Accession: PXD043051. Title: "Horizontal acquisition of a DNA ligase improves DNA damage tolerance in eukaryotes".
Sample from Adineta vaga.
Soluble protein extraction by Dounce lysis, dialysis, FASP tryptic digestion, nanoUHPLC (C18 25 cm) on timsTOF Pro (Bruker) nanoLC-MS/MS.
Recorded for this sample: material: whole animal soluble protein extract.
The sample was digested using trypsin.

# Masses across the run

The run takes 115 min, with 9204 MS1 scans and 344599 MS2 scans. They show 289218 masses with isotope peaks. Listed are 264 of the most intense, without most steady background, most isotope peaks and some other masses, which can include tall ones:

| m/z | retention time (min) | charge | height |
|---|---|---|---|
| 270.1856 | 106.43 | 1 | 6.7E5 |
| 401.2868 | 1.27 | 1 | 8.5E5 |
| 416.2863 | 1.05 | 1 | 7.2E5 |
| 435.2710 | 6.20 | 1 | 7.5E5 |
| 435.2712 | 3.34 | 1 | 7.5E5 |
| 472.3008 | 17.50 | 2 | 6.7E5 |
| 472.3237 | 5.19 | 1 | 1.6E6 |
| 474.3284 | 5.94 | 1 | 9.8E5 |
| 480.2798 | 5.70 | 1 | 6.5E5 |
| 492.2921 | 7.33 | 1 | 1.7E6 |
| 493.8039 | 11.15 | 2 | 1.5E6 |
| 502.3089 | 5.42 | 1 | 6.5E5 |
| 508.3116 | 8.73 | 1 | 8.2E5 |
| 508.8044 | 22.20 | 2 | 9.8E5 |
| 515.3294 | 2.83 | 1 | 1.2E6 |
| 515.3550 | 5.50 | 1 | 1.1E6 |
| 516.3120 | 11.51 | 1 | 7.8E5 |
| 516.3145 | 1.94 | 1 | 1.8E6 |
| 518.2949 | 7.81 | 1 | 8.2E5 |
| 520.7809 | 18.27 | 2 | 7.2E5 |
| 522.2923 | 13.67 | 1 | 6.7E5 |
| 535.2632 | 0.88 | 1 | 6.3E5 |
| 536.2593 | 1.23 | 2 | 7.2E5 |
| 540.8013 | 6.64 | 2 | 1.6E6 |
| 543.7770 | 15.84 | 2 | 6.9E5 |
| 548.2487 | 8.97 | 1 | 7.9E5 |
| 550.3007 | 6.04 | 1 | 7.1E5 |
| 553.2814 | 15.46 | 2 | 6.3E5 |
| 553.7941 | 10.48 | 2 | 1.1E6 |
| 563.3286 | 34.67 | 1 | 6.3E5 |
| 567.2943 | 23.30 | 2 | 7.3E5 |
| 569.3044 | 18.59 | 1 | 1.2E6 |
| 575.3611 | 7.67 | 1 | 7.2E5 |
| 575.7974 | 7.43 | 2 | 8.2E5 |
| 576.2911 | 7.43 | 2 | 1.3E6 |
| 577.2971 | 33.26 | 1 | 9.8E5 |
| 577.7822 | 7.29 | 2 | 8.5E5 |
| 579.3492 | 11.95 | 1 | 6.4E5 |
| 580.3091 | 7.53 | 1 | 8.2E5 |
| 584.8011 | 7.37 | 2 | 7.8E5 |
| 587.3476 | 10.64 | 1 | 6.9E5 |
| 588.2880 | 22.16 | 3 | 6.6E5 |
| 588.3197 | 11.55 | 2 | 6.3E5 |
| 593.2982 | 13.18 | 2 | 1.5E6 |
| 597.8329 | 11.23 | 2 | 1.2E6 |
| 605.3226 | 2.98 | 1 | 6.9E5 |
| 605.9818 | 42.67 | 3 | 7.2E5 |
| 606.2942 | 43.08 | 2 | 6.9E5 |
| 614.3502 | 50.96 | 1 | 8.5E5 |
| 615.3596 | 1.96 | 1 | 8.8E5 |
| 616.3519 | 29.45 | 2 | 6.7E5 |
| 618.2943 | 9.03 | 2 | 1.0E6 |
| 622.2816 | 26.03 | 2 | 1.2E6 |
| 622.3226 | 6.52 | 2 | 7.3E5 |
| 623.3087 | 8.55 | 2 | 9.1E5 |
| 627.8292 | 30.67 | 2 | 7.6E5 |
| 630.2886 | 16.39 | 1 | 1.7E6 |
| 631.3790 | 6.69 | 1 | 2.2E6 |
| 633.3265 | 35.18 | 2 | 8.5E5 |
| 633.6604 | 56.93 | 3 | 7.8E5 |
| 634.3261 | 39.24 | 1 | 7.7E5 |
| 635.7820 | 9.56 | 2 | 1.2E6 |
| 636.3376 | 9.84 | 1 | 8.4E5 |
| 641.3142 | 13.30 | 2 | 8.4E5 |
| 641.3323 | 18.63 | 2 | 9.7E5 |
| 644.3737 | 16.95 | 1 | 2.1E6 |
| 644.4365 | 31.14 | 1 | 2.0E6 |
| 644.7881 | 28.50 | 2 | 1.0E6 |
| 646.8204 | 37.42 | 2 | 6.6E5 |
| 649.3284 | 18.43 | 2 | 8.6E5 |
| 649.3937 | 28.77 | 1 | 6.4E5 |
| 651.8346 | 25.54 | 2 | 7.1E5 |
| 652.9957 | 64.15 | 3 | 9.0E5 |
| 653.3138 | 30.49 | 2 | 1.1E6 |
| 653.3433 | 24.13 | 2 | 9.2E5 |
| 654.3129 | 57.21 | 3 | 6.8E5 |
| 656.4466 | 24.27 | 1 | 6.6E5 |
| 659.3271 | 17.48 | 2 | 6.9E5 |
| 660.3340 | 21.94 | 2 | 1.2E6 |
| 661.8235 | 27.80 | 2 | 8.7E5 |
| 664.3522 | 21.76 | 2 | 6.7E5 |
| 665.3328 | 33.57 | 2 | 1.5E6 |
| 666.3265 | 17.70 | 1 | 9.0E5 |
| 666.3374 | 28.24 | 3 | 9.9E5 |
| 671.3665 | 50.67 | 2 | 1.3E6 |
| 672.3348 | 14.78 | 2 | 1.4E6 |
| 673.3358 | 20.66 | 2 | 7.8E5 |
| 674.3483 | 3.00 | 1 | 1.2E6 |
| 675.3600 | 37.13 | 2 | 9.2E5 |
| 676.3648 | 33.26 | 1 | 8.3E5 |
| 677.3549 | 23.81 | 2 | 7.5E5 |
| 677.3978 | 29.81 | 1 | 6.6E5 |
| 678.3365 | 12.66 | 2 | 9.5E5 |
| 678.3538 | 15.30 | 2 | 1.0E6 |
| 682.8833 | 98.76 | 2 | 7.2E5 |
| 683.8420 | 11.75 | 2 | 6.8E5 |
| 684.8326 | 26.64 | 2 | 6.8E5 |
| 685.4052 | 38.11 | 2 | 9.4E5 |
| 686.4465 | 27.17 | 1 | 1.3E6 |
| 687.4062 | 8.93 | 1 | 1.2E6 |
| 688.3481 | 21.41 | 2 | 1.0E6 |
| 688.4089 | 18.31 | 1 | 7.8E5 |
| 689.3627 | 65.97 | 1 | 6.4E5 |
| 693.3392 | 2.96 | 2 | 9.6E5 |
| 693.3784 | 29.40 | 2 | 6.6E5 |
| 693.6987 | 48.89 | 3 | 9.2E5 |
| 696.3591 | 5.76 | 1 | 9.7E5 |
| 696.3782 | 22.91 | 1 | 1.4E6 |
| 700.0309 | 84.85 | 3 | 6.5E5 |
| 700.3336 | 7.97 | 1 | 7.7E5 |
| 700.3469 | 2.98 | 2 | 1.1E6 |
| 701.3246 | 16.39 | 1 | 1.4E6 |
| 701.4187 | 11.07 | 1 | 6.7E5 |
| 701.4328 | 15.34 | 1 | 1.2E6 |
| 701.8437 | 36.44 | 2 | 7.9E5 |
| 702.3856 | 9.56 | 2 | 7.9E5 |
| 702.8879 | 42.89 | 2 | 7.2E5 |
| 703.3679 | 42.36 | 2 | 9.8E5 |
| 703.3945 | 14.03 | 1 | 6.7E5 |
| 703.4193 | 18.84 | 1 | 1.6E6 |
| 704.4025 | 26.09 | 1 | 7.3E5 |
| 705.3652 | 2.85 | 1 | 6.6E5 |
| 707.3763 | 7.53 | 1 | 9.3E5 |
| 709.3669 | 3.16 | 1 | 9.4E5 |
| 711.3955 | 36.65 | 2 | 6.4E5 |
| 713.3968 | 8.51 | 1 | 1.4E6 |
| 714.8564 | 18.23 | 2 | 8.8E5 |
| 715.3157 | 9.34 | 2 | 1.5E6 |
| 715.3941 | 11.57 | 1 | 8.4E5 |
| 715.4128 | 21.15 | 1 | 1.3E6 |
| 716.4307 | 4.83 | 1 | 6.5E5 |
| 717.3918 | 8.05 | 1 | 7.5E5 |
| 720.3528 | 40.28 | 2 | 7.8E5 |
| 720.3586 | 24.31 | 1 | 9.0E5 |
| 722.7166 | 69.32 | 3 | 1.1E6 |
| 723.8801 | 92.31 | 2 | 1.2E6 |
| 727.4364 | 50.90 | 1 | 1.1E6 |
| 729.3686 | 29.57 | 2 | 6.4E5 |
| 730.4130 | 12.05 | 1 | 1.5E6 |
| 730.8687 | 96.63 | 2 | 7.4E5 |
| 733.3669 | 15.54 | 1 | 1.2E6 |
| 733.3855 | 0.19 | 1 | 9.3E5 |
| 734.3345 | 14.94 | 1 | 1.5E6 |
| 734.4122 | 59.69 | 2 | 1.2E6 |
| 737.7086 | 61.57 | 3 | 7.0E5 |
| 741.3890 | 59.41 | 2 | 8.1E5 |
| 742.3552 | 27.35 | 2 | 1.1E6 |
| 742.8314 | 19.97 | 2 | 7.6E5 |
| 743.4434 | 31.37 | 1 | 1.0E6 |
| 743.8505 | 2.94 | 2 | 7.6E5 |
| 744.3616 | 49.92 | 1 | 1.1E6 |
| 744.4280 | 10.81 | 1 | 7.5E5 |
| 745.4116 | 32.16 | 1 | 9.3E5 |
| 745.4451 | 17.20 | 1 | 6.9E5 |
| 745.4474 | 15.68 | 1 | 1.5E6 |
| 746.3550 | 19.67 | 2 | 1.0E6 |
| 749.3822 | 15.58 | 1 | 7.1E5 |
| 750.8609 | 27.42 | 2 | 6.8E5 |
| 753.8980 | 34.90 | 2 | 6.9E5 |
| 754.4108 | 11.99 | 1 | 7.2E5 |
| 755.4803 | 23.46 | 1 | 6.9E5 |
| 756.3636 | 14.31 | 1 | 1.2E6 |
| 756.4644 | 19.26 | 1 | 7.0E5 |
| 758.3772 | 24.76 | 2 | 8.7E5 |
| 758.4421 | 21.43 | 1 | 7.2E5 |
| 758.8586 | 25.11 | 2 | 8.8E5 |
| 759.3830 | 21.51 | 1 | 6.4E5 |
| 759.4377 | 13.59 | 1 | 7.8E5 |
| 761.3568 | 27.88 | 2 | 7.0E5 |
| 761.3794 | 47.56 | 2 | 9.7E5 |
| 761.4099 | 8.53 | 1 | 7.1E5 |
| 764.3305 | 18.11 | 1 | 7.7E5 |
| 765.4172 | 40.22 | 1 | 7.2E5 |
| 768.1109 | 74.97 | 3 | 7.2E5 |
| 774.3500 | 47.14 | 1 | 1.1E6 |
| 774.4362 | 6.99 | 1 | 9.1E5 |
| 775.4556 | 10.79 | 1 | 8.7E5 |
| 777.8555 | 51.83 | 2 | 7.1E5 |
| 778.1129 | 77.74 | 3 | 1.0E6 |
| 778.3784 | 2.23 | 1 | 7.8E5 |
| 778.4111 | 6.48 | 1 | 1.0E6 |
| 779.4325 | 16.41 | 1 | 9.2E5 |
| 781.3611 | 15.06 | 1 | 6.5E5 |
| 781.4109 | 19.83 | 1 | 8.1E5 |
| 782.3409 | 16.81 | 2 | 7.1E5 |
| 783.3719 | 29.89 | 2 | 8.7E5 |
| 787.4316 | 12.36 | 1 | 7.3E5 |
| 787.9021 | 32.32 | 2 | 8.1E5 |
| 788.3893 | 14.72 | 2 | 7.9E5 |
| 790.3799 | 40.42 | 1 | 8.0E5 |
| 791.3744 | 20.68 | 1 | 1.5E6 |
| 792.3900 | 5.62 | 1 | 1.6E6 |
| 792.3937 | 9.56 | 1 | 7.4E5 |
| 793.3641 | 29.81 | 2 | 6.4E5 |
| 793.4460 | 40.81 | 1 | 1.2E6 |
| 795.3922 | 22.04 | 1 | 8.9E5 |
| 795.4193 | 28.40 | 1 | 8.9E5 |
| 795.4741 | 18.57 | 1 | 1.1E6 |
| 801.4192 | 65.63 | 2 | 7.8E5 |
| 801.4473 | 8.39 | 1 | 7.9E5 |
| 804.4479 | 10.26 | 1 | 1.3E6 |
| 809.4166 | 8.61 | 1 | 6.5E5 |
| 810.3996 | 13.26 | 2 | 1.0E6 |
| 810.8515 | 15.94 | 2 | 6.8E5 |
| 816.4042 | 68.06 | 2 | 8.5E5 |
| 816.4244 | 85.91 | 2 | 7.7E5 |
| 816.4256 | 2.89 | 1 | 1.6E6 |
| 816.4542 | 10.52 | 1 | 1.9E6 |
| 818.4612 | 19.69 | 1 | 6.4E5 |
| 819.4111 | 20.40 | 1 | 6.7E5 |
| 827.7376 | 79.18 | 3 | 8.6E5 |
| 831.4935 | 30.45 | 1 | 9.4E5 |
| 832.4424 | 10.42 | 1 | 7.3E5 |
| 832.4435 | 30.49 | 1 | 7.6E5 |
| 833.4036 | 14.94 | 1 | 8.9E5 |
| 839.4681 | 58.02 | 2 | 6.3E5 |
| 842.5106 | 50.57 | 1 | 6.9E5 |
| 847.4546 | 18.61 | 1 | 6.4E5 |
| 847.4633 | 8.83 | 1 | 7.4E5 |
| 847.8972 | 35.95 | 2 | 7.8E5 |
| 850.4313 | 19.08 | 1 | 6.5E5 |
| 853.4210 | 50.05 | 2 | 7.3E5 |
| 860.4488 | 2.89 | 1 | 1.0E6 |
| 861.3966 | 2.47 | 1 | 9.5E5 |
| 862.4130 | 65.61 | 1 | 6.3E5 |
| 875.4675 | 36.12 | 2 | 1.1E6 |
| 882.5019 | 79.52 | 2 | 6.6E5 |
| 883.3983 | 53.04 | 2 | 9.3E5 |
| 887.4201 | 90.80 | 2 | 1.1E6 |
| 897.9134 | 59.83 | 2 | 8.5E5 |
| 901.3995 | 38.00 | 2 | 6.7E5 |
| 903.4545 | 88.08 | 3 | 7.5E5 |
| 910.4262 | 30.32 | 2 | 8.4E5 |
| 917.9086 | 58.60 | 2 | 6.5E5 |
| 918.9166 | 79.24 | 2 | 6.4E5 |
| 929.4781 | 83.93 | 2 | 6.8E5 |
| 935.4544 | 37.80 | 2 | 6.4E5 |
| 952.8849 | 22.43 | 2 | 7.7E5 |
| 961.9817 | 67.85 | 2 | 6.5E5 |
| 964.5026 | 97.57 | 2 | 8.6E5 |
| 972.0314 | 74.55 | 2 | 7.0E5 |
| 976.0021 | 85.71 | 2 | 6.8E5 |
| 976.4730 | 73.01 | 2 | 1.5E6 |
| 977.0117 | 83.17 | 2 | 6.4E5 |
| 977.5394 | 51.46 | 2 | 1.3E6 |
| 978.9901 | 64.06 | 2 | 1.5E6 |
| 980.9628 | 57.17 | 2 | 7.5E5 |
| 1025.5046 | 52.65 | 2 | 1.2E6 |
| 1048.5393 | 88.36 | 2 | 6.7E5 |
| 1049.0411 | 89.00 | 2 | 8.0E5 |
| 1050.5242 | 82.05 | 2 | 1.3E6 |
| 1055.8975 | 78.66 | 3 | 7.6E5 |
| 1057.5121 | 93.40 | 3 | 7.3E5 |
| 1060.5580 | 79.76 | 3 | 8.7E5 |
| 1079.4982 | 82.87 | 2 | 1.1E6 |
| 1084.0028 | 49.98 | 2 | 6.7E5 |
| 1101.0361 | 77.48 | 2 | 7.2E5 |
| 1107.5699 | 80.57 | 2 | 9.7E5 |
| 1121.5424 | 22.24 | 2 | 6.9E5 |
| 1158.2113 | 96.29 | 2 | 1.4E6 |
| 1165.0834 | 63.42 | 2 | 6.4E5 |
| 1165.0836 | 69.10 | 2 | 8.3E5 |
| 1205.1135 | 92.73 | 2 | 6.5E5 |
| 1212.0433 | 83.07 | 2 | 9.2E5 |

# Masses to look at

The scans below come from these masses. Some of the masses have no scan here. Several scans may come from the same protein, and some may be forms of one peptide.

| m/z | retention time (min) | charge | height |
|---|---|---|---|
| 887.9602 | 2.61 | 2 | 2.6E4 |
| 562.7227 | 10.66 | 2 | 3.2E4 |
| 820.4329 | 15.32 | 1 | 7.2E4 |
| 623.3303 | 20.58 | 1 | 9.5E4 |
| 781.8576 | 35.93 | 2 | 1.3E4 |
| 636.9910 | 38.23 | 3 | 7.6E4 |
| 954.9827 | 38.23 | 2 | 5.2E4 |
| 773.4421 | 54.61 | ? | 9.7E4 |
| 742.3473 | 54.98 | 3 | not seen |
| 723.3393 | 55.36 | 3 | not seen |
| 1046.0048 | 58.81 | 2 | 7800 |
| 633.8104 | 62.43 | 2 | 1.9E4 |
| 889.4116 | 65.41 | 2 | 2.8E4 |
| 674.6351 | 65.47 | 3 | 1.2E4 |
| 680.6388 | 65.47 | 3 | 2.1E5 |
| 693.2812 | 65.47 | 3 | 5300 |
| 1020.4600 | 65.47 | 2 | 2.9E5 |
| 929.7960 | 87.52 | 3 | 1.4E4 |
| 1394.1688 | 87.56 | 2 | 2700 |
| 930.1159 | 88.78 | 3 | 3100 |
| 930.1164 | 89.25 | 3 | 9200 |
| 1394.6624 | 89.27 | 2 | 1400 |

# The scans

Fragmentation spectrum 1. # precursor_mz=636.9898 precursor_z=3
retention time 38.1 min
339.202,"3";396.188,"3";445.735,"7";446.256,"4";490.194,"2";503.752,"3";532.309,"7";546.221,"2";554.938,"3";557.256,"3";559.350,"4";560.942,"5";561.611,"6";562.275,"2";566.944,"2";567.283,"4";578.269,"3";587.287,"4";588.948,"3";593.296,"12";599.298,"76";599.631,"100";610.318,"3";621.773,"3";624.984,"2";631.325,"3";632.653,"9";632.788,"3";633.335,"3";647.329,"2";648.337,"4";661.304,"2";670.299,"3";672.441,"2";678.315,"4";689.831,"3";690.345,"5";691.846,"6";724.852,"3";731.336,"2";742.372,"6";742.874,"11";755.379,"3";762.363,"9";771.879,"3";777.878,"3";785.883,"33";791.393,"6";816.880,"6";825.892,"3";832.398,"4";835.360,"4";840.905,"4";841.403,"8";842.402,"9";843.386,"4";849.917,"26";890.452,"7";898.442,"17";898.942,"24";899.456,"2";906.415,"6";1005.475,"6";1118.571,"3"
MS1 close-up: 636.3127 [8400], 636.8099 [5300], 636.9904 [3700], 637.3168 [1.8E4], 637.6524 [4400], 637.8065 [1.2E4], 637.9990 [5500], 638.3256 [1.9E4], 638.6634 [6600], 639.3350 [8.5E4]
Ranking: no confident match

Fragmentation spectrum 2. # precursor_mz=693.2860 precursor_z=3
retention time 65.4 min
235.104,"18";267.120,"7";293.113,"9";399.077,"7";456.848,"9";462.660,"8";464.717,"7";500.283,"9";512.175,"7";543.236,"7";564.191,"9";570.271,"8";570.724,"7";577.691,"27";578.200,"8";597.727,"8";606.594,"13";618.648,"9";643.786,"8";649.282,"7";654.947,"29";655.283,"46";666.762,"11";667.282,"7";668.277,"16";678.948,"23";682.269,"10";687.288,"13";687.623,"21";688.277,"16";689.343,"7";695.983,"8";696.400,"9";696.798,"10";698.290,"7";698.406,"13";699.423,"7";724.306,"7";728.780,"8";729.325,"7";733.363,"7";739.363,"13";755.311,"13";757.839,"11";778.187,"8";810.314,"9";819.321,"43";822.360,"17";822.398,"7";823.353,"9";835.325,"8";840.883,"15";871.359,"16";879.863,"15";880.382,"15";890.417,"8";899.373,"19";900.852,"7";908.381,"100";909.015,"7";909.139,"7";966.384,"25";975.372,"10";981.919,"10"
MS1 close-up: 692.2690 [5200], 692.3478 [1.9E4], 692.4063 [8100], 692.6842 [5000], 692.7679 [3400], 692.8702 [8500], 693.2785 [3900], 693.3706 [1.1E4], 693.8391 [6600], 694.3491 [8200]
Ranking:
* DFGDETQAHDQLLEYMK plus a calcium ion in place of two protons (+37.947 Da), site not determined - very likely
Protein: 40S ribosomal protein S12 (EDS130_LOCUS3414, A0A816GR35, Adineta ricciae)
Identified fragments:
a2+	235.10
EY internal	293.11
b5+	564.19
b10++	577.69
y16+++	654.95
y16+++ iso1	655.28
precursor-H2O+++	687.29
precursor-NH3+++	687.62
y12++	757.84
b14-H2O++	810.31
b14++	819.32
y13++	822.36
y14-NH3++	871.36
y14++	879.86
y15-H2O++	899.37
b15++	900.85
y15++	908.38
b16++	966.38
y16++	981.92

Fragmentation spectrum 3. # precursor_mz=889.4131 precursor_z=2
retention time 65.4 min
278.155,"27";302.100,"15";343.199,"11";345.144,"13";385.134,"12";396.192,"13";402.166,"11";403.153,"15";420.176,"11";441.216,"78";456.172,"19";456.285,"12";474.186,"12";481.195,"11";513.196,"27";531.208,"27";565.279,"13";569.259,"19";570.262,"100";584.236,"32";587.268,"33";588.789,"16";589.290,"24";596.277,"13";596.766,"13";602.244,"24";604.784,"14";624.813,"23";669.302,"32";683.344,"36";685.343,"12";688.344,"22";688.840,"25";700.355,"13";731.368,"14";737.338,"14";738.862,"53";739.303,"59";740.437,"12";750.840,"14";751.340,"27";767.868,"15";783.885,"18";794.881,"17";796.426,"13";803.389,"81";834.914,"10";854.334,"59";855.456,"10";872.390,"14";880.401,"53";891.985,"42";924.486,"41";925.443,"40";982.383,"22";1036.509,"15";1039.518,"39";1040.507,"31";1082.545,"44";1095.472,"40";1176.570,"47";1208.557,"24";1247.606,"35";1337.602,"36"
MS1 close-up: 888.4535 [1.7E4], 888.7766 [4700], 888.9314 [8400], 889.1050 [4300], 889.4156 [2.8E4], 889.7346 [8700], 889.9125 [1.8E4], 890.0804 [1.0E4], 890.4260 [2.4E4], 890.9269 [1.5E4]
Ranking:
* GDETQAHDQLLEYMK - near certain
Protein: 40S ribosomal protein S12 (EDS130_LOCUS3414, A0A816GR35, Adineta ricciae)
Identified fragments:
y2+	278.16
b3+	302.10
b4-H2O+	385.13
b4+	403.15
y3+	441.22
DETQ internal	474.19
b5-H2O+	513.20
b5+	531.21
y4+	570.26
b6-H2O+	584.24
y9++	588.79
b11-NH3++	596.28
b6+	602.24
b11++	604.78
b12++	669.30
y5+	683.34
y11++	688.34
y11++ iso1	688.84
y12++	738.86
b7+	739.30
b13++	750.84
y13-NH3++	794.88
y6+	796.43
y13++	803.39
b8+	854.33
precursor-H2O++	880.40
y7+	924.49
b9+	982.38
y8+	1039.52
b10+	1095.47
y9+	1176.57
b11+	1208.56
y10+	1247.61
b12+	1337.60

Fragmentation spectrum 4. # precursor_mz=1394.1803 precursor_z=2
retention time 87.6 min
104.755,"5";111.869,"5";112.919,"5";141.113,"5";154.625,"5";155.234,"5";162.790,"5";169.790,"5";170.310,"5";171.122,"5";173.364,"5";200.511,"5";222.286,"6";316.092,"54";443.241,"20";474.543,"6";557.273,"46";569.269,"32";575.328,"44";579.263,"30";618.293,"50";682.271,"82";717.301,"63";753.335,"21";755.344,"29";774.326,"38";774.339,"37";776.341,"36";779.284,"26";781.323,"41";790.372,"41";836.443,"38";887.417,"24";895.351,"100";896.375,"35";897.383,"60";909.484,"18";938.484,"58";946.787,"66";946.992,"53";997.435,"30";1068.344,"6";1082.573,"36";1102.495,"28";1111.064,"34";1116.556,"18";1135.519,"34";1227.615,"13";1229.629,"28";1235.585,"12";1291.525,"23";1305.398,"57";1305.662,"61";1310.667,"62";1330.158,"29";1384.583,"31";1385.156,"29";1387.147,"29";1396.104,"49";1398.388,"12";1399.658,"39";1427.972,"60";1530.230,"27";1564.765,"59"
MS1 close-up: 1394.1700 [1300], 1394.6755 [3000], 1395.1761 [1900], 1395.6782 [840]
Ranking:
* MAYMAGGVNPQIQQALNLLGC[+57.0215]NGPNR - very likely
Protein: Uncharacterized protein (XAT740_LOCUS36568, A0A815P812, Adineta ricciae)
Identified fragments:
y4+	443.24
y5+	557.27
b7+	682.27
y6+	717.30
a8+	753.34
y7+	774.33
b8+	781.32
y8+	887.42
y17-NH3++	938.48
y17++	946.99
b11-H2O+	1102.50
y11+	1227.62
precursor-H2O++	1385.16

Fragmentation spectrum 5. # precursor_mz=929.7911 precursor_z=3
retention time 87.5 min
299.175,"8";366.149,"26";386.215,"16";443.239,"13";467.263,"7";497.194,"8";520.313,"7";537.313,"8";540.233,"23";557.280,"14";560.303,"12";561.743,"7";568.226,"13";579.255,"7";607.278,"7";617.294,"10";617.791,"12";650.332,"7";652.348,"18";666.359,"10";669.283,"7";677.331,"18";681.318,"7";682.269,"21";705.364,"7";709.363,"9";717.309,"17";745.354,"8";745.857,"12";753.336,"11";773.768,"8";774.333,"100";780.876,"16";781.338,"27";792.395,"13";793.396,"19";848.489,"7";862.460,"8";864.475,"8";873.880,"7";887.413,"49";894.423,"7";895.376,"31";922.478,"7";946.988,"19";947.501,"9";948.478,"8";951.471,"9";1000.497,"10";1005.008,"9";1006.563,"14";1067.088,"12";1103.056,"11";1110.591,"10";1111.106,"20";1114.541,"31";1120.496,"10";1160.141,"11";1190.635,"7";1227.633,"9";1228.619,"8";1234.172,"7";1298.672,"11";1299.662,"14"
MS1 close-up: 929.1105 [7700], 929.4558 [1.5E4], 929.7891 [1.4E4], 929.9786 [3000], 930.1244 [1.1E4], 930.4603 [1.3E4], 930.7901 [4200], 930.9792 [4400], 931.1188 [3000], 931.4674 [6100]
Same neutral mass as scan 4, in a different charge state and at about the same time. Recurring here: scan 4's b8+, y4+, y5+, y6+, y7+, y8+, y11+ and y17++.
Ranking:
* MAYMAGGVNPQIQQALNLLGC[+57.0215]NGPNR - near certain
Protein: Uncharacterized protein (XAT740_LOCUS36568, A0A815P812, Adineta ricciae)
Identified fragments:
b3+	366.15
y3+	386.22
y4+	443.24
PQIQ internal	467.26
b4+	497.19
a5+	540.23
y5+	557.28
b5+	568.23
PQIQQA internal	666.36
b7+	682.27
y13-NH3++	705.36
y6+	717.31
y7+	774.33
b8+	781.34
y8+	887.41
b9+	895.38
y17++	946.99
y9+	1000.50
y10+	1114.54
b11+	1120.50
y11+	1227.63
y12+	1298.67

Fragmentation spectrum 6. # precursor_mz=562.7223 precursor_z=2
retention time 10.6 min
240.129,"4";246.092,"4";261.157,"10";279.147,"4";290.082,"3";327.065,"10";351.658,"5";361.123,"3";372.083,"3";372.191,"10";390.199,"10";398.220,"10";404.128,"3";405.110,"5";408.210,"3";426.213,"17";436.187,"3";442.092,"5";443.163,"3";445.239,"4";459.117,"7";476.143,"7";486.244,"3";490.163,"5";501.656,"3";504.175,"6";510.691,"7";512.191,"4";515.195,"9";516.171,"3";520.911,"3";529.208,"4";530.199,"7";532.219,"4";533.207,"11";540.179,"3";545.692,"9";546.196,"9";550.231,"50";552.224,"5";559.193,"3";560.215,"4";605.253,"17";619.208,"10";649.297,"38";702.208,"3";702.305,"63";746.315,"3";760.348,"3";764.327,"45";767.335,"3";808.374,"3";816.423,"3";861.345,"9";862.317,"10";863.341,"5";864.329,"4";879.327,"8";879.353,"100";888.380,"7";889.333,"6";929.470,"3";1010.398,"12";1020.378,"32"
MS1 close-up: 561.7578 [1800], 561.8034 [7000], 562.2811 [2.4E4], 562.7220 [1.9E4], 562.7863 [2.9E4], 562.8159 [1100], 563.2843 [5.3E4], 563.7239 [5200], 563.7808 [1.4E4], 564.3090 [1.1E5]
Ranking:
* NMDDVC[+57.0215]ENK - near certain
Protein: Uncharacterized protein (XAT740_LOCUS36568, A0A815P812, Adineta ricciae)
Identified fragments:
b2+	246.09
y2+	261.16
C[+57.0215]E internal	290.08
b3+	361.12
y3-H2O+	372.19
y3+	390.20
C[+57.0215]EN internal	404.13
b4-NH3+	459.12
b4+	476.14
DDVC[+57.0215] internal	490.16
DVC[+57.0215]E internal	504.18
y4-H2O+	532.22
y4-NH3+	533.21
y4+	550.23
y5+	649.30
y6-H2O+	746.32
y6+	764.33
y7-H2O+	861.35
y7-NH3+	862.32
y7+	879.35
y8+	1010.40

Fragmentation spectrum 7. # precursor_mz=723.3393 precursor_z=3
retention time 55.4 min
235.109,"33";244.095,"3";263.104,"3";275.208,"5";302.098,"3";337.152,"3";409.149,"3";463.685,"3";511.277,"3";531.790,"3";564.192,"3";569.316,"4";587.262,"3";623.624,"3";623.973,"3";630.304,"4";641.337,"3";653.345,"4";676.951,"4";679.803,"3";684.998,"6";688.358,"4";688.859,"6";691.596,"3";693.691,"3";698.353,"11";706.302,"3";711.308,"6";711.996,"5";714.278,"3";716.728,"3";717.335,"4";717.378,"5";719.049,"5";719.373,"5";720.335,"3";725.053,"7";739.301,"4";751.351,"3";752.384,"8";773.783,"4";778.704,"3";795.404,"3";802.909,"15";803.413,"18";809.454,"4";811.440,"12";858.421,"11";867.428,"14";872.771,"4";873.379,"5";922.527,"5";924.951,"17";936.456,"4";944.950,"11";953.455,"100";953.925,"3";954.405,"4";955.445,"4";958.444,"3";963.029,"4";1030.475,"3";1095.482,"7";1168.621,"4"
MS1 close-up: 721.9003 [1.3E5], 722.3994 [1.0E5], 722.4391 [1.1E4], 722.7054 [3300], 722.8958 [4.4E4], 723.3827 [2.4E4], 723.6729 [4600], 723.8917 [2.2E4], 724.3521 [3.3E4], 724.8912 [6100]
Against scan 2, this peptide measures about 90.16 Da heavier. Shared peaks include scan 2's b5+. Shifted by that mass, divided by the ion's charge: that scan's y12++ to 802.91 (y13++ here), y13++ to 867.43 (y14++ here), y14++ to 924.95 (y15++ here), y15++ to 953.46 (y16++ here), y16+++ to 685.00 (y17+++ here).
Ranking:
* DFGDETQAHDQLLEYMKK - near certain
Protein: 40S ribosomal protein S12 (EDS130_LOCUS3414, A0A816GR35, Adineta ricciae)
Identified fragments:
a2+	235.11
DQ internal	244.10
b2+	263.10
y2+	275.21
GDE internal	302.10
b5+	564.19
y4+	569.32
y17+++	685.00
y11++	688.36
y11++ iso1	688.86
y5+	698.35
precursor-H2O+++	717.34
y12++	752.38
y13++	802.91
y13++ iso1	803.41
y6+	811.44
y14-H2O++	858.42
y14++	867.43
b15-NH3++	873.38
y15++	924.95
y16-NH3++	944.95
y16++	953.46

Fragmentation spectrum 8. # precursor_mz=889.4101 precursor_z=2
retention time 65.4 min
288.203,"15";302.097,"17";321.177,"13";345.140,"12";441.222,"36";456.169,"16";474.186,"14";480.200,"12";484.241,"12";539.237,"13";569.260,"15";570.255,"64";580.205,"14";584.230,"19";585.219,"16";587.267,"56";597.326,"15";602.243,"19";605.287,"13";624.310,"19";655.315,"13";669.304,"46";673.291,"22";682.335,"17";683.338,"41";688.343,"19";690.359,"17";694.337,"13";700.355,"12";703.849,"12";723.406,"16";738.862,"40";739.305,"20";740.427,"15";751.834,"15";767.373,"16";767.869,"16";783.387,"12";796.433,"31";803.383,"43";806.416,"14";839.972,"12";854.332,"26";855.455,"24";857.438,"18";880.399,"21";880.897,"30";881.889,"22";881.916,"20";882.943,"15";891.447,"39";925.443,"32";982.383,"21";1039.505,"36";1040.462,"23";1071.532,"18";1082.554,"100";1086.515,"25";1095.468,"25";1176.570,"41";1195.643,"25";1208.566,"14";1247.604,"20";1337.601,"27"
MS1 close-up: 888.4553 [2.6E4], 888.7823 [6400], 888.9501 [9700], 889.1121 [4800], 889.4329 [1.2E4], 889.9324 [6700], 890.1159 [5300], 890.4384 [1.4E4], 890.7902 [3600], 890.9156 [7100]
The same precursor as scan 3 and at about the same time. The peaks in common include that scan's y5+, y6+, y8+, y9+, y10+, y11++, y12++ and y13++.
Ranking:
* GDETQAHDQLLEYMK - near certain
Protein: 40S ribosomal protein S12 (EDS130_LOCUS3414, A0A816GR35, Adineta ricciae)
Identified fragments:
b3+	302.10
y3+	441.22
DETQ internal	474.19
b10-H2O++	539.24
y4+	570.26
b6-H2O+	584.23
b6-NH3+	585.22
b6+	602.24
y10++	624.31
b12++	669.30
y5+	683.34
y11++	688.34
y12++	738.86
b7+	739.31
y6+	796.43
y13++	803.38
b8+	854.33
precursor-H2O++	880.40
precursor-NH3++	880.90
b9+	982.38
y8+	1039.51
b10+	1095.47
y9+	1176.57
b11+	1208.57
y10+	1247.60
b12+	1337.60

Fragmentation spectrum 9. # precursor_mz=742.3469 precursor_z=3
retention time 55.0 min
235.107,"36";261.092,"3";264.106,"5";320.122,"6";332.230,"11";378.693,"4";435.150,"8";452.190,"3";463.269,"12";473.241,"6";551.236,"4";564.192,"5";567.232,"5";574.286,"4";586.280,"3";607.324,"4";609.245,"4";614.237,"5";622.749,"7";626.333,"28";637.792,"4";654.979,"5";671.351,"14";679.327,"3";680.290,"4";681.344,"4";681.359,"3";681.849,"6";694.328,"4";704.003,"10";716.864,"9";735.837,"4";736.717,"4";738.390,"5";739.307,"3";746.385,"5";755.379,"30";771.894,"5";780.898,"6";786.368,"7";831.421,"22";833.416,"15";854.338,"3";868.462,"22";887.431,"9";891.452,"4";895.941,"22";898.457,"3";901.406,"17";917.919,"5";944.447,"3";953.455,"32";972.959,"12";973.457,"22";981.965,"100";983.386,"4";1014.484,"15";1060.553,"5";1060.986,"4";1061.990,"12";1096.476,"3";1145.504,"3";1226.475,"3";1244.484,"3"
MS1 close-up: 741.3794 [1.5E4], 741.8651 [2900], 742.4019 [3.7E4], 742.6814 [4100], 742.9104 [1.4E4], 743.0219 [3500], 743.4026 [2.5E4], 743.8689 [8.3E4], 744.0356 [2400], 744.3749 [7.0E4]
Compared with scan 7, this peptide measures about 57.02 Da heavier. The peaks in common include that scan's b5+. Moved by the same mass: scan 7's b2+ to 320.12 (b3+ here), y2+ to 332.23, y4+ to 626.33, y5+ to 755.38, y6+ to 868.46.
Ranking:
* DFGDETQAHDQLLEYMK[+57.0215]K - likely
* DFGDETQAHDQLLEYMKK[+57.0215] - long shot
The peaks do not settle the modification site.
Protein: 40S ribosomal protein S12 (EDS130_LOCUS3414, A0A816GR35, Adineta ricciae), if the peptide is right
Identified fragments for the leading candidate:
a2+	235.11
b3+	320.12
y2+	332.23
b4+	435.15
QAHD internal	452.19
y3+	463.27
b5+	564.19
b11-NH3++	614.24
b11++	622.75
y4+	626.33
y16+++	654.98
y10++	681.34
y10++ iso1	681.85
y17+++	704.00
y11++	716.86
b13++	735.84
y5+	755.38
y12-H2O++	771.89
y12++	780.90
y13++	831.42
y6+	868.46
y14-NH3++	887.43
y14++	895.94
y15-H2O++	944.45
y15++	953.46
y16-H2O++	972.96
y16-NH3++	973.46
y16++	981.97
b9-H2O+	983.39
b11-H2O+	1226.48
b11+	1244.48

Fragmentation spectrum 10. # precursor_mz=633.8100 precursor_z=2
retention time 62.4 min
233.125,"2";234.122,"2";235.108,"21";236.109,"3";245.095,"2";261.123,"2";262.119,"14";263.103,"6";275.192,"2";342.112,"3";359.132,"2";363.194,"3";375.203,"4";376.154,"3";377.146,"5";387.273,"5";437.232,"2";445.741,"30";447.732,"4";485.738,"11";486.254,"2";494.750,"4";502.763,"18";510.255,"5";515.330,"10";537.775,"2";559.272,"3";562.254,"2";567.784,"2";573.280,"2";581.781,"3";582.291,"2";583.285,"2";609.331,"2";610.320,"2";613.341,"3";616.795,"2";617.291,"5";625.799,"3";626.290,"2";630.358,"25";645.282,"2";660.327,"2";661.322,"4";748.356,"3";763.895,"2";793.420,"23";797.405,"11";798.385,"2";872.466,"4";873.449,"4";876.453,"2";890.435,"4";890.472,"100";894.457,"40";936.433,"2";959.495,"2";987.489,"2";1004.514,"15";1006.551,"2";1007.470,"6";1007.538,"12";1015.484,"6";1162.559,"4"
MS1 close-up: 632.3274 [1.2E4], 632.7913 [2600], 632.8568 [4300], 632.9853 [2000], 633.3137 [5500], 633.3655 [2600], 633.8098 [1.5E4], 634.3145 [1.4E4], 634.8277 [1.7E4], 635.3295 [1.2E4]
Ranking:
* DFNPYDQLVR - near certain
Protein: ADP-ribosylglycohydrolase (XAT740_LOCUS41544, A0A815VLU3, Adineta ricciae)
Identified fragments:
FN-CO internal	234.12
a2+	235.11
b2-H2O+	245.10
PY internal	261.12
FN internal	262.12
b2+	263.10
b3-H2O+	359.13
PYD internal	376.15
b3+	377.15
y3+	387.27
y7-NH3++	437.23
y7++	445.74
y8++	502.76
y4+	515.33
y9-NH3++	567.78
PYDQL internal	617.29
y5+	630.36
y6+	793.42
y7-H2O+	872.47
y7-NH3+	873.45
y7+	890.47
y8-NH3+	987.49
y8+	1004.51

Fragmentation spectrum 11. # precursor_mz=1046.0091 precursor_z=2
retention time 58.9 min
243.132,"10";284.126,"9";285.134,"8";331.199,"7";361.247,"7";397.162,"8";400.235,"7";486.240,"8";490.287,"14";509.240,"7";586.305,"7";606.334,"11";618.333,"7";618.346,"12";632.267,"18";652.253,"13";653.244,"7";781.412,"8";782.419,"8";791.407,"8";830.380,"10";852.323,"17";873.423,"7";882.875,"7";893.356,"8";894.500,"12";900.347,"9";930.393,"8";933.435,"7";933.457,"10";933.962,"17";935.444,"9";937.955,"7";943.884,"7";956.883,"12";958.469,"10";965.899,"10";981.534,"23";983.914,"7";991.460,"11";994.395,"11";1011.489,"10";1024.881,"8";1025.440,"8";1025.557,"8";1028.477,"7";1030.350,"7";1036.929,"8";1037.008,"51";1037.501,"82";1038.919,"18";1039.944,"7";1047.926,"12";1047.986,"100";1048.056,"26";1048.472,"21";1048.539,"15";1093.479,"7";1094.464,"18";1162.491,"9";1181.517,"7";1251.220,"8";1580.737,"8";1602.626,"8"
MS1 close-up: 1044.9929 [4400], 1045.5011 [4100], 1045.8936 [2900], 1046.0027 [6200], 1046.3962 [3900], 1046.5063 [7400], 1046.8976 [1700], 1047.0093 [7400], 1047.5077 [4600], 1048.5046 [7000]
Ranking:
* QPGPEC[+57.0215]AEQLSIYQETLK - very likely
Protein: Cilia- and flagella-associated protein 58 central coiled coil domain-containing protein (XAT740_LOCUS40454, A0A815UKR0, Adineta ricciae)
Identified fragments:
GPE internal	284.13
y3+	361.25
y4+	490.29
b5+	509.24
y5+	618.35
b6-NH3+	652.25
y6+	781.41
b8-NH3+	852.32
y7+	894.50
y16++	933.46
y16++ iso1	933.96
y8+	981.53
precursor-H2O++	1037.01
precursor-NH3++	1037.50
b10-NH3+	1093.48

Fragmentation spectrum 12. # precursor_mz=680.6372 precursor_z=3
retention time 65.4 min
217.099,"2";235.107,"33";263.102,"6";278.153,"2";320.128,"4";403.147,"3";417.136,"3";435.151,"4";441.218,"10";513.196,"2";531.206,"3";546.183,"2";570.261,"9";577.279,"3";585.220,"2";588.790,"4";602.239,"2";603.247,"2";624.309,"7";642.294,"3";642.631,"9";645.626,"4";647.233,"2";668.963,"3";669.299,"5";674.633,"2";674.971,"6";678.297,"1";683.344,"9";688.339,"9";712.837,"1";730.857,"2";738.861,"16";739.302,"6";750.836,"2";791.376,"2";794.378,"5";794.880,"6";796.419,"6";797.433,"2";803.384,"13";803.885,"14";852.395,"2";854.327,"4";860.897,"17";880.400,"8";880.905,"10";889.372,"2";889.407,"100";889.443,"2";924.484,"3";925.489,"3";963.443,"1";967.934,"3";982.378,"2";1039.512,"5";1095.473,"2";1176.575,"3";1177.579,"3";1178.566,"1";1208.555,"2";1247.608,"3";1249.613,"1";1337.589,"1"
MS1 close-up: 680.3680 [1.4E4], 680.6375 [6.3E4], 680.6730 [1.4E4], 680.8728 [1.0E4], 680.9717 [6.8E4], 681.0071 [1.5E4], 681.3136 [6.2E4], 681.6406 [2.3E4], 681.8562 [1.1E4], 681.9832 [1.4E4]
Relative to scan 2, the neutral mass is about 37.95 Da lighter. Shifted by that mass, divided by the ion's charge: that scan's y12++ to 738.86, y13++ to 803.38, y14++ to 860.90, y15++ to 889.41, y16+++ to 642.29.
Ranking:
* DFGDETQAHDQLLEYMK - near certain
Protein: 40S ribosomal protein S12 (EDS130_LOCUS3414, A0A816GR35, Adineta ricciae)
Identified fragments:
a2+	235.11
b2+	263.10
y2+	278.15
b3+	320.13
GDET internal	403.15
b4-H2O+	417.14
b4+	435.15
y3+	441.22
b5-H2O+	546.18
y4+	570.26
y9++	588.79
y10++	624.31
y16+++	642.29
b6-H2O+	647.23
precursor-H2O+++	674.63
y5+	683.34
y11++	688.34
y12++	738.86
y13-H2O++	794.38
y13-H2O++ iso1	794.88
y13++	803.38
y13++ iso1	803.89
y14++	860.90
y15-H2O++	880.40
y15-H2O++ iso1	880.91
y15++	889.41
y7+	924.48
y7+ iso1	925.49
y8+	1039.51
y9+	1176.58
y9+ iso1	1177.58
y10+	1247.61

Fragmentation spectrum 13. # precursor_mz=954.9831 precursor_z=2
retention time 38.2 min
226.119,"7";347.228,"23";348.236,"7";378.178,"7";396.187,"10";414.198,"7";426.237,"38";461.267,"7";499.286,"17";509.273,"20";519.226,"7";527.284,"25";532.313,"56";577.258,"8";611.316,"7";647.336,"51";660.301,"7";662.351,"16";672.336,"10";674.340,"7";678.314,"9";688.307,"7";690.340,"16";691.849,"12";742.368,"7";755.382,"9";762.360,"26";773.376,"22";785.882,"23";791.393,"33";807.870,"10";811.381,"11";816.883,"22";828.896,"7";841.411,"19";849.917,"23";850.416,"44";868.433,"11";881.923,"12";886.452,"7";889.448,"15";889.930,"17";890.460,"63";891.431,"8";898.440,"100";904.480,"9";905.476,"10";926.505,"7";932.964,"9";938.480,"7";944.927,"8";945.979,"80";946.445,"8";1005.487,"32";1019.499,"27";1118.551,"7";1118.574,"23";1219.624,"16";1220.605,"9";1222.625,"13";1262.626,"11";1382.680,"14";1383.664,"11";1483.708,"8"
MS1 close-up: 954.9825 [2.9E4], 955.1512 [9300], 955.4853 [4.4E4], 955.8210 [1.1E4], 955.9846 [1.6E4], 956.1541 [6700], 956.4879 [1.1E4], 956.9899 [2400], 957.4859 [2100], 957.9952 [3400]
Ranking: no peptide assigned

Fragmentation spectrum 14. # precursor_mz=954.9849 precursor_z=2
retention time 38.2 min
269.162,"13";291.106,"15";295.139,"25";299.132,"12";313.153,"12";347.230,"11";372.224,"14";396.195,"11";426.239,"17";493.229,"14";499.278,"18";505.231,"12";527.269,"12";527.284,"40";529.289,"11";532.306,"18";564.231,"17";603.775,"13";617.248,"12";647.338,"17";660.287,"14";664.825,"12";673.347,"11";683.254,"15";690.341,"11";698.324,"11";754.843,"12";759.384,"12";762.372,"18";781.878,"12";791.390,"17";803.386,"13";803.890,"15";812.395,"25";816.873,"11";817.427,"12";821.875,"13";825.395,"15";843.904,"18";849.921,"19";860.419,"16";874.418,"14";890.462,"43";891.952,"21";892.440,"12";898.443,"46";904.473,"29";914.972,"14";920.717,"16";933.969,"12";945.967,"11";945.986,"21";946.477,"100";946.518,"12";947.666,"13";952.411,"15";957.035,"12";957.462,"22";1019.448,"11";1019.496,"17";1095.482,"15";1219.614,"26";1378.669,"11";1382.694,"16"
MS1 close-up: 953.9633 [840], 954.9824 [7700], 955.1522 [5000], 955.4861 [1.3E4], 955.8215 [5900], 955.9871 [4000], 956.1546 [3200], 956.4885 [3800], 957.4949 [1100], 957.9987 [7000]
Ranking: not identified

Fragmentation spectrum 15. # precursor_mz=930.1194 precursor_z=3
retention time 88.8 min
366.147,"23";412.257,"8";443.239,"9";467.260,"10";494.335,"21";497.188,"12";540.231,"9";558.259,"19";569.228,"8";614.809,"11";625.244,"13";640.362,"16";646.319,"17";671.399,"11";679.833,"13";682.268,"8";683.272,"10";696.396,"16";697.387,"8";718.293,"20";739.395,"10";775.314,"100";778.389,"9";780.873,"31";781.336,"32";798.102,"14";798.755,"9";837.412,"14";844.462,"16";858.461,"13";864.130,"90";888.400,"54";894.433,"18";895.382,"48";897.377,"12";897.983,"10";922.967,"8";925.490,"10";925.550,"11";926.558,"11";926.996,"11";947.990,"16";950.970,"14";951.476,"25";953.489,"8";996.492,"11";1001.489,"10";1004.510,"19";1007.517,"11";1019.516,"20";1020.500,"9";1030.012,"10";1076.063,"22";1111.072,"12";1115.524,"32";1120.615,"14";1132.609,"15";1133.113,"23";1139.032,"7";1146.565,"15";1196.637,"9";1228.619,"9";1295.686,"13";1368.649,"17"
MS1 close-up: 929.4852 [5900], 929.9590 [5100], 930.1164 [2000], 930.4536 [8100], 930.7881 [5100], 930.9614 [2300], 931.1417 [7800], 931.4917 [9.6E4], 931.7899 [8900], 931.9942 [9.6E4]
Relative to scan 5, this peptide measures about 0.98 Da heavier. Recurring here: scan 5's b3+, b4+, b7+, b8+, b9+ and y4+. Moved by the same mass: scan 5's y5+ to 558.26, y6+ to 718.29, y7+ to 775.31, y8+ to 888.40, y9+ to 1001.49.
Ranking:
* MAYMAGGVNPQIQQALNLLGC[+57.0215]N[+0.9840]GPNR - very likely
Protein: Uncharacterized protein (XAT740_LOCUS36568, A0A815P812, Adineta ricciae)
Identified fragments:
b3+	366.15
ALNL internal	412.26
y4+	443.24
PQIQ internal	467.26
b4+	497.19
y5+	558.26
y11++	614.81
b6+	625.24
b7+	682.27
y6+	718.29
y7+	775.31
y14++	778.39
b8+	781.34
y8+	888.40
b9+	895.38
y9+	1001.49
y18++	1004.51
y21++	1111.07
y10+	1115.52
y22++	1146.57
y11+	1228.62

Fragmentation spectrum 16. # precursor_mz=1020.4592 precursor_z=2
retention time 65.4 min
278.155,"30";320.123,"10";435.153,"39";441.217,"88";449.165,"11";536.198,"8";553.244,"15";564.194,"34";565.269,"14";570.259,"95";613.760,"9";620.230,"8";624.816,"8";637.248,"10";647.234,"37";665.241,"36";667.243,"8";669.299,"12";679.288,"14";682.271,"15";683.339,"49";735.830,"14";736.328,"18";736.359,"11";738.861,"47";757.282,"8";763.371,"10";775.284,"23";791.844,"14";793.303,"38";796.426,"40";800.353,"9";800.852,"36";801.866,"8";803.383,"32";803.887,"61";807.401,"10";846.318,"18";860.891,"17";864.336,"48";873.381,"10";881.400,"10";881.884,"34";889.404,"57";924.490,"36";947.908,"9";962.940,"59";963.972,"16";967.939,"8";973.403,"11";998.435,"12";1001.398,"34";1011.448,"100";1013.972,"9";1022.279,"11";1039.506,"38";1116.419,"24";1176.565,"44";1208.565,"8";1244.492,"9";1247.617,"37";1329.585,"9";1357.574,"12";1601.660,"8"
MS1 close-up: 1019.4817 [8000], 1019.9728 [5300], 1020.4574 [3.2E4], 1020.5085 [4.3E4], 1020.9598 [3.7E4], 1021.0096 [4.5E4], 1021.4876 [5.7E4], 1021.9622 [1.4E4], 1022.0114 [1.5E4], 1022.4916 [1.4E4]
Same neutral mass as scan 12, in a different charge state and at about the same time. Shared peaks include scan 12's y7+, y8+, y9+, y10+, y12++, y13++, y14++ and y15++.
Ranking:
* DFGDETQAHDQLLEYMK - near certain
Protein: 40S ribosomal protein S12 (EDS130_LOCUS3414, A0A816GR35, Adineta ricciae)
Identified fragments:
y2+	278.16
b3+	320.12
b4+	435.15
y3+	441.22
FGDE internal	449.17
a5+	536.20
b5+	564.19
y4+	570.26
a6+	637.25
b6-H2O+	647.23
b6+	665.24
b12++	679.29
y5+	683.34
b13++	735.83
b13++ iso1	736.33
y12++	738.86
b7-H2O+	775.28
b14-NH3++	791.84
b7+	793.30
y6+	796.43
b14++	800.35
y13++	803.38
y13++ iso1	803.89
b8-H2O+	846.32
y14++	860.89
b8+	864.34
b15-NH3++	873.38
b15++	881.88
y15++	889.40
y7+	924.49
y16++	962.94
a9+	973.40
b9+	1001.40
precursor-H2O++	1011.45
y8+	1039.51
b10+	1116.42
y9+	1176.57
b11+	1244.49
y10+	1247.62
b12+	1357.57

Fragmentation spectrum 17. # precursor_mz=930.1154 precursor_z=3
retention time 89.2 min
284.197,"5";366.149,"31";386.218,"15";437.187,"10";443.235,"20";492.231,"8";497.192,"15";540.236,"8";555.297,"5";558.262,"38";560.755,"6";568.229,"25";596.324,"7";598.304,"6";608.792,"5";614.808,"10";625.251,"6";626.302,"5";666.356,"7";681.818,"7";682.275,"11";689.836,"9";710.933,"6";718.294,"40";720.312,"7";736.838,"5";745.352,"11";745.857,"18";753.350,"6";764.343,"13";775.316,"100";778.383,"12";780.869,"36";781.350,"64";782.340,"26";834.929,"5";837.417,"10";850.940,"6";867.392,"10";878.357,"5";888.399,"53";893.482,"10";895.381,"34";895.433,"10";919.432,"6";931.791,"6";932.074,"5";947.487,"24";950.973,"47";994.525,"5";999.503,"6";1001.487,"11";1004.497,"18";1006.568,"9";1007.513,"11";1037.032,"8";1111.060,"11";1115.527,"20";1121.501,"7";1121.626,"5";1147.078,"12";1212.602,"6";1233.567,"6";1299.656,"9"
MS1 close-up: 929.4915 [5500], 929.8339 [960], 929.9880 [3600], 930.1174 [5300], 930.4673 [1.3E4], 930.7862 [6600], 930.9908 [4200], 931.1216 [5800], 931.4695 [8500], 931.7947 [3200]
Same precursor as scan 15 and at about the same time. Shared peaks include that scan's y7+, y8+, y9+, y10+, y11++, y14++, y18++ and y21++.
Ranking:
* MAYMAGGVNPQIQQALNLLGC[+57.0215]N[+0.9840]GPNR - near certain
Protein: Uncharacterized protein (XAT740_LOCUS36568, A0A815P812, Adineta ricciae)
Identified fragments:
LLG internal	284.20
b3+	366.15
y3+	386.22
AYMA internal	437.19
y4+	443.24
b4+	497.19
y5+	558.26
b5+	568.23
y11++	614.81
b6+	625.25
PQIQQA internal	666.36
b7+	682.28
y6+	718.29
y7+	775.32
y14++	778.38
b8+	781.35
y15++	834.93
a9+	867.39
b9-NH3+	878.36
y8+	888.40
b9+	895.38
y17++	947.49
y9+	1001.49
y18++	1004.50
y21++	1111.06
y10+	1115.53
b12+	1233.57
y12+	1299.66

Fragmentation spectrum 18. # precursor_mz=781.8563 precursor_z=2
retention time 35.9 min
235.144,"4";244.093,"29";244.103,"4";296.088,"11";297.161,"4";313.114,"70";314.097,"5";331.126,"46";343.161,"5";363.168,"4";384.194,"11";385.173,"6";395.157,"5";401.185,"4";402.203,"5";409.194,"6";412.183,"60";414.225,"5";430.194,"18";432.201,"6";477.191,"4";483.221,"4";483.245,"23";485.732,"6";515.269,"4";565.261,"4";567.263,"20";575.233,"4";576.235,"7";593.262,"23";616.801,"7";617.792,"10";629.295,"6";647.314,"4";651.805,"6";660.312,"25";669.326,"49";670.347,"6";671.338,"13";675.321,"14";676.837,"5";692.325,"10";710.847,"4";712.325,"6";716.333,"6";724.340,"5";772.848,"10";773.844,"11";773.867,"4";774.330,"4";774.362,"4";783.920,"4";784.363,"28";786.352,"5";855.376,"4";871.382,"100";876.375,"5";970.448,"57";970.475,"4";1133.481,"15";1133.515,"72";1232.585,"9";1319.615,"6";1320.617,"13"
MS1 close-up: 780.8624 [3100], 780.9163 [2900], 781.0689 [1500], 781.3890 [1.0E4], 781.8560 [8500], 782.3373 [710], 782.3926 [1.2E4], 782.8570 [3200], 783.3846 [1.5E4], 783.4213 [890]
Ranking:
* DQSVYVSDWGNHR - near certain
Protein: NHL repeat containing protein-like protein (BJG266_LOCUS23582, A0A814S3W5, Adineta steineri)
Identified fragments:
b2+	244.09
b3-H2O+	313.11
b3-NH3+	314.10
b3+	331.13
a4+	402.20
y3-NH3+	409.19
b4-H2O+	412.18
b4+	430.19
y4+	483.25
y8++	485.73
a5+	565.26
y9++	567.26
b5-NH3+	576.24
b5+	593.26
y10++	616.80
y11-NH3++	651.81
y11++	660.31
y5+	669.33
b6+	692.33
y12++	724.34
precursor-H2O++	772.85
y6+	784.36
y7+	871.38
b8-H2O+	876.38
y8+	970.45
y9+	1133.52
y10+	1232.59
y11+	1319.62

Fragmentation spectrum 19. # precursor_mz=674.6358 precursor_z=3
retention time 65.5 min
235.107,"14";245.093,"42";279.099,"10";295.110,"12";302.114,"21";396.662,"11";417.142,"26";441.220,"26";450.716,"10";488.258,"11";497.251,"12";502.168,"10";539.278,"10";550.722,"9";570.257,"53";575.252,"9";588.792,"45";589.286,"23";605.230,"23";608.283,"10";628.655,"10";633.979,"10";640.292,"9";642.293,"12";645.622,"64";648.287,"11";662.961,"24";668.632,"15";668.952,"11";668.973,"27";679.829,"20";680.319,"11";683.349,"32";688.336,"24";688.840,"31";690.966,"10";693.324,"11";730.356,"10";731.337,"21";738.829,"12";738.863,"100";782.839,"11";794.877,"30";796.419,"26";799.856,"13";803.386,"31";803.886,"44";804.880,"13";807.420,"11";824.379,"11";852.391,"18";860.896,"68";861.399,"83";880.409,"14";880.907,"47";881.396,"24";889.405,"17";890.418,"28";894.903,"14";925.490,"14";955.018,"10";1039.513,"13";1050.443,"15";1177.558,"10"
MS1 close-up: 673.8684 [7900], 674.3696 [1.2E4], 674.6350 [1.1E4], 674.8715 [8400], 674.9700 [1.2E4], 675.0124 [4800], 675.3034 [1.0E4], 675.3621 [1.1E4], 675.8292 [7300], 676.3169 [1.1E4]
Compared with scan 12, this peptide measures about 18.00 Da lighter. Recurring here: that scan's y8+, y9++, y11++, y12++, y13++, y14++, y15++ and y16+++. Moved by the same mass: that scan's b2+ to 245.09, b4+ to 417.14.
Ranking:
* D[-18.0106]FGDETQAHDQLLEYMK - very likely
Protein: 40S ribosomal protein S12 (EDS130_LOCUS3414, A0A816GR35, Adineta ricciae)
Identified fragments:
b2+	245.09
YM internal	295.11
b3+	302.11
b4+	417.14
y3+	441.22
y4+	570.26
y9++	588.79
b11-NH3++	605.23
y16+++	642.29
precursor-H2O+++	668.63
precursor-NH3+++	668.95
precursor-H2O+++ iso1	668.97
y11-NH3++	679.83
y5+	683.35
y11++	688.34
y11++ iso1	688.84
y12-NH3++	730.36
y12++	738.86
b14-NH3++	782.84
y13-NH3++	794.88
y6+	796.42
y13++	803.39
y13++ iso1	803.89
y14-NH3++	852.39
y14++	860.90
y14++ iso1	861.40
y15-H2O++	880.41
y15-NH3++	880.91
y15++	889.41
y8+	1039.51

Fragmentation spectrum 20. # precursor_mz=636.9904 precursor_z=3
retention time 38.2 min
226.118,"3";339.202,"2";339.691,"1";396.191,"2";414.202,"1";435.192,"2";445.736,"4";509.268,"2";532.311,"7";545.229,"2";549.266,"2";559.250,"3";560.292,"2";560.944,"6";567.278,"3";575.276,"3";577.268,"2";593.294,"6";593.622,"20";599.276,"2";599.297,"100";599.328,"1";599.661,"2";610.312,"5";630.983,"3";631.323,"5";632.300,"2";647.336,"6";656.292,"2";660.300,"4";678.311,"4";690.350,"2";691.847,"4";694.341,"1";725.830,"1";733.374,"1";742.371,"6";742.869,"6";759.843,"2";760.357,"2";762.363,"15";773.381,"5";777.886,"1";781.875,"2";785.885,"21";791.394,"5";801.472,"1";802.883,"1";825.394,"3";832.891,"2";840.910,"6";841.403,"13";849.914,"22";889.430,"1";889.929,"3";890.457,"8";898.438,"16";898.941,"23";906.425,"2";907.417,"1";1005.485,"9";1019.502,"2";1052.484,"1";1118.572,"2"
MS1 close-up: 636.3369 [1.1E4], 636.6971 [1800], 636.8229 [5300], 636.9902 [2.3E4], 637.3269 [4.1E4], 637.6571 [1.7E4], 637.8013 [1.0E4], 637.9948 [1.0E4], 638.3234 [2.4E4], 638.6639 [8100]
Ranking: not identified

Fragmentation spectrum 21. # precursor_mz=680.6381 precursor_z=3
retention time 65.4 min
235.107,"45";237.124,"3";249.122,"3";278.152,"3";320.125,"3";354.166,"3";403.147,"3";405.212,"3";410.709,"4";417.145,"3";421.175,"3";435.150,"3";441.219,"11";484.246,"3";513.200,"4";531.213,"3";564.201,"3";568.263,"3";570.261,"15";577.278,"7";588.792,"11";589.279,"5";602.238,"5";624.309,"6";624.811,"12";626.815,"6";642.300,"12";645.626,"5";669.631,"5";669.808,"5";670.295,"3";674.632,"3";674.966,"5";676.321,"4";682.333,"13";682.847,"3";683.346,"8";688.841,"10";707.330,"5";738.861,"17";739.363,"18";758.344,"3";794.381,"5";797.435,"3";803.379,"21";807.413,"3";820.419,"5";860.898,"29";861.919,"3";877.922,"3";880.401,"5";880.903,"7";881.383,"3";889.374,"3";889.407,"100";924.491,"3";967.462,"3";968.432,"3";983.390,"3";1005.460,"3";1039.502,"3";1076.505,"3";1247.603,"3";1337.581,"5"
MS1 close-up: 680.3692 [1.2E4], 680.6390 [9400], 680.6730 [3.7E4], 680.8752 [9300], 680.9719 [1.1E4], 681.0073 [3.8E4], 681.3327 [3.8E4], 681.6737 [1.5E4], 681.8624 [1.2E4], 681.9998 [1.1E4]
Same precursor as scan 12 and at about the same time. The peaks in common include that scan's y9++, y10+, y10++, y12++, y13++, y14++, y15++ and y16+++.
Ranking:
* DFGDETQAHDQLLEYMK - near certain
Protein: 40S ribosomal protein S12 (EDS130_LOCUS3414, A0A816GR35, Adineta ricciae)
Identified fragments:
a2+	235.11
y2+	278.15
b3+	320.13
GDET internal	403.15
b4-H2O+	417.15
b4+	435.15
y3+	441.22
b5+	564.20
y4+	570.26
y9++	588.79
y10++	624.31
y16+++	642.30
precursor-H2O+++	674.63
precursor-NH3+++	674.97
y5+	683.35
y12++	738.86
y12++ iso1	739.36
y13-H2O++	794.38
y13++	803.38
y14++	860.90
y15-H2O++	880.40
y15-NH3++	880.90
y15++	889.41
y7+	924.49
b9-H2O+	983.39
y8+	1039.50
y10+	1247.60

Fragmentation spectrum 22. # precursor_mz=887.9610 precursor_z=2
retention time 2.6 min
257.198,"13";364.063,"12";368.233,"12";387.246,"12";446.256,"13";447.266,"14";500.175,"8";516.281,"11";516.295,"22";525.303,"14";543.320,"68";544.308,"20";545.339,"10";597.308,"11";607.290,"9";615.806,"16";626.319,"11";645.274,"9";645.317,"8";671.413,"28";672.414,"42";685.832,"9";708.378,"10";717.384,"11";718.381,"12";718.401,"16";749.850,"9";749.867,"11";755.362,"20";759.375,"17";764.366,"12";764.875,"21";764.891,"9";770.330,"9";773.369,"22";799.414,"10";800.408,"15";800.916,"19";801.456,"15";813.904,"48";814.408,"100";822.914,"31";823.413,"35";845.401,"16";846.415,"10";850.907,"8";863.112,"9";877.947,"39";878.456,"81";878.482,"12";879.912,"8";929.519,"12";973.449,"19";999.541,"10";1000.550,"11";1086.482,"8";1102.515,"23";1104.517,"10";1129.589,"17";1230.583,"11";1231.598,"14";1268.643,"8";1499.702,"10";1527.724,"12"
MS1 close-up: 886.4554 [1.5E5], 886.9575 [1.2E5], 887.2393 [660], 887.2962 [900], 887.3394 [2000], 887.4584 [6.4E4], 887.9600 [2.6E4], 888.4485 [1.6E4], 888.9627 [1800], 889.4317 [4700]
Ranking:
* SQST[-18.0106]LFEAQQQELKR - long shot
* S[-18.0106]QSTLFEAQQQELKR - long shot
* SQS[-18.0106]TLFEAQQQELKR - long shot
The peaks do not settle the modification site.
Protein: Cilia- and flagella-associated protein 58 central coiled coil domain-containing protein (XAT740_LOCUS40454, A0A815UKR0, Adineta ricciae), if the peptide is right
Identified fragments for the leading candidate:
y4+	545.34
b14++	800.92
y6+	801.46
b8+	846.42
y7+	929.52
y8+	1000.55
b10+	1102.52
y9+	1129.59
b11+	1230.58

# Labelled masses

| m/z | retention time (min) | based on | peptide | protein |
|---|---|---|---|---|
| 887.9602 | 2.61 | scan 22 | SQST[-18.0106]LFEAQQQELKR (only a guess) | Cilia- and flagella-associated protein 58 central coiled coil domain-containing protein (A0A815UKR0), if the peptide is right |
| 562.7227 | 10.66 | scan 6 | NMDDVC[+57.0215]ENK | Uncharacterized protein (A0A815P812) |
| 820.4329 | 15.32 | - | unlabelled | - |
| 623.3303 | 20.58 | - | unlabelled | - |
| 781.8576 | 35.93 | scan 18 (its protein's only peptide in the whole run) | DQSVYVSDWGNHR | NHL repeat containing protein-like protein (A0A814S3W5) (rests on one peptide) |
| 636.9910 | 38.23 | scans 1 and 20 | unlabelled | - |
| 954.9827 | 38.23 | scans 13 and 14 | unlabelled | - |
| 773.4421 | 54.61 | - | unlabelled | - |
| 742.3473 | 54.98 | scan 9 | DFGDETQAHDQLLEYMK[+57.0215]K (uncertain) | 40S ribosomal protein S12 (A0A816GR35), if the peptide is right |
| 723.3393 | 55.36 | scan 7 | DFGDETQAHDQLLEYMKK | 40S ribosomal protein S12 (A0A816GR35) |
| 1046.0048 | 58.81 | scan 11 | QPGPEC[+57.0215]AEQLSIYQETLK | Cilia- and flagella-associated protein 58 central coiled coil domain-containing protein (A0A815UKR0) |
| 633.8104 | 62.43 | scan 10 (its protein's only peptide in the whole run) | DFNPYDQLVR | ADP-ribosylglycohydrolase (A0A815VLU3) (rests on one peptide) |
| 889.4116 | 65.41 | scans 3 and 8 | GDETQAHDQLLEYMK | 40S ribosomal protein S12 (A0A816GR35) |
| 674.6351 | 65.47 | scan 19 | D[-18.0106]FGDETQAHDQLLEYMK | 40S ribosomal protein S12 (A0A816GR35) |
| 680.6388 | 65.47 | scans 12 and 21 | DFGDETQAHDQLLEYMK | 40S ribosomal protein S12 (A0A816GR35) |
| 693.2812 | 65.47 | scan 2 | DFGDETQAHDQLLEYMK, carrying a calcium ion in place of two protons (+37.947 Da) at an undetermined site | 40S ribosomal protein S12 (A0A816GR35) |
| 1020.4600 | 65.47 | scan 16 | DFGDETQAHDQLLEYMK | 40S ribosomal protein S12 (A0A816GR35) |
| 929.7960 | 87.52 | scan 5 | MAYMAGGVNPQIQQALNLLGC[+57.0215]NGPNR | Uncharacterized protein (A0A815P812) |
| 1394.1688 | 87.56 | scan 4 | MAYMAGGVNPQIQQALNLLGC[+57.0215]NGPNR | Uncharacterized protein (A0A815P812) |
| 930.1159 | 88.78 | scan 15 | MAYMAGGVNPQIQQALNLLGC[+57.0215]N[+0.9840]GPNR | Uncharacterized protein (A0A815P812) |
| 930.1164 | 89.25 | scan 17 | MAYMAGGVNPQIQQALNLLGC[+57.0215]N[+0.9840]GPNR | Uncharacterized protein (A0A815P812) |
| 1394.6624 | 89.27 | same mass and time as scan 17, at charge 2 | MAYMAGGVNPQIQQALNLLGC[+57.0215]N[+0.9840]GPNR | Uncharacterized protein (A0A815P812) |

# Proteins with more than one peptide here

- Scans 2, 3, 7, 8, 12, 16, 19 and 21: 3 peptides of 40S ribosomal protein S12 (EDS130_LOCUS3414, A0A816GR35, Adineta ricciae). These scans cover residues 117-134 of its 139 residues. Scan 9 may belong here too.
- Scans 4, 5, 6, 15 and 17: 2 peptides of Uncharacterized protein (XAT740_LOCUS36568, A0A815P812, Adineta ricciae). These scans cover residues 85-93 and 97-122 of its 309 residues.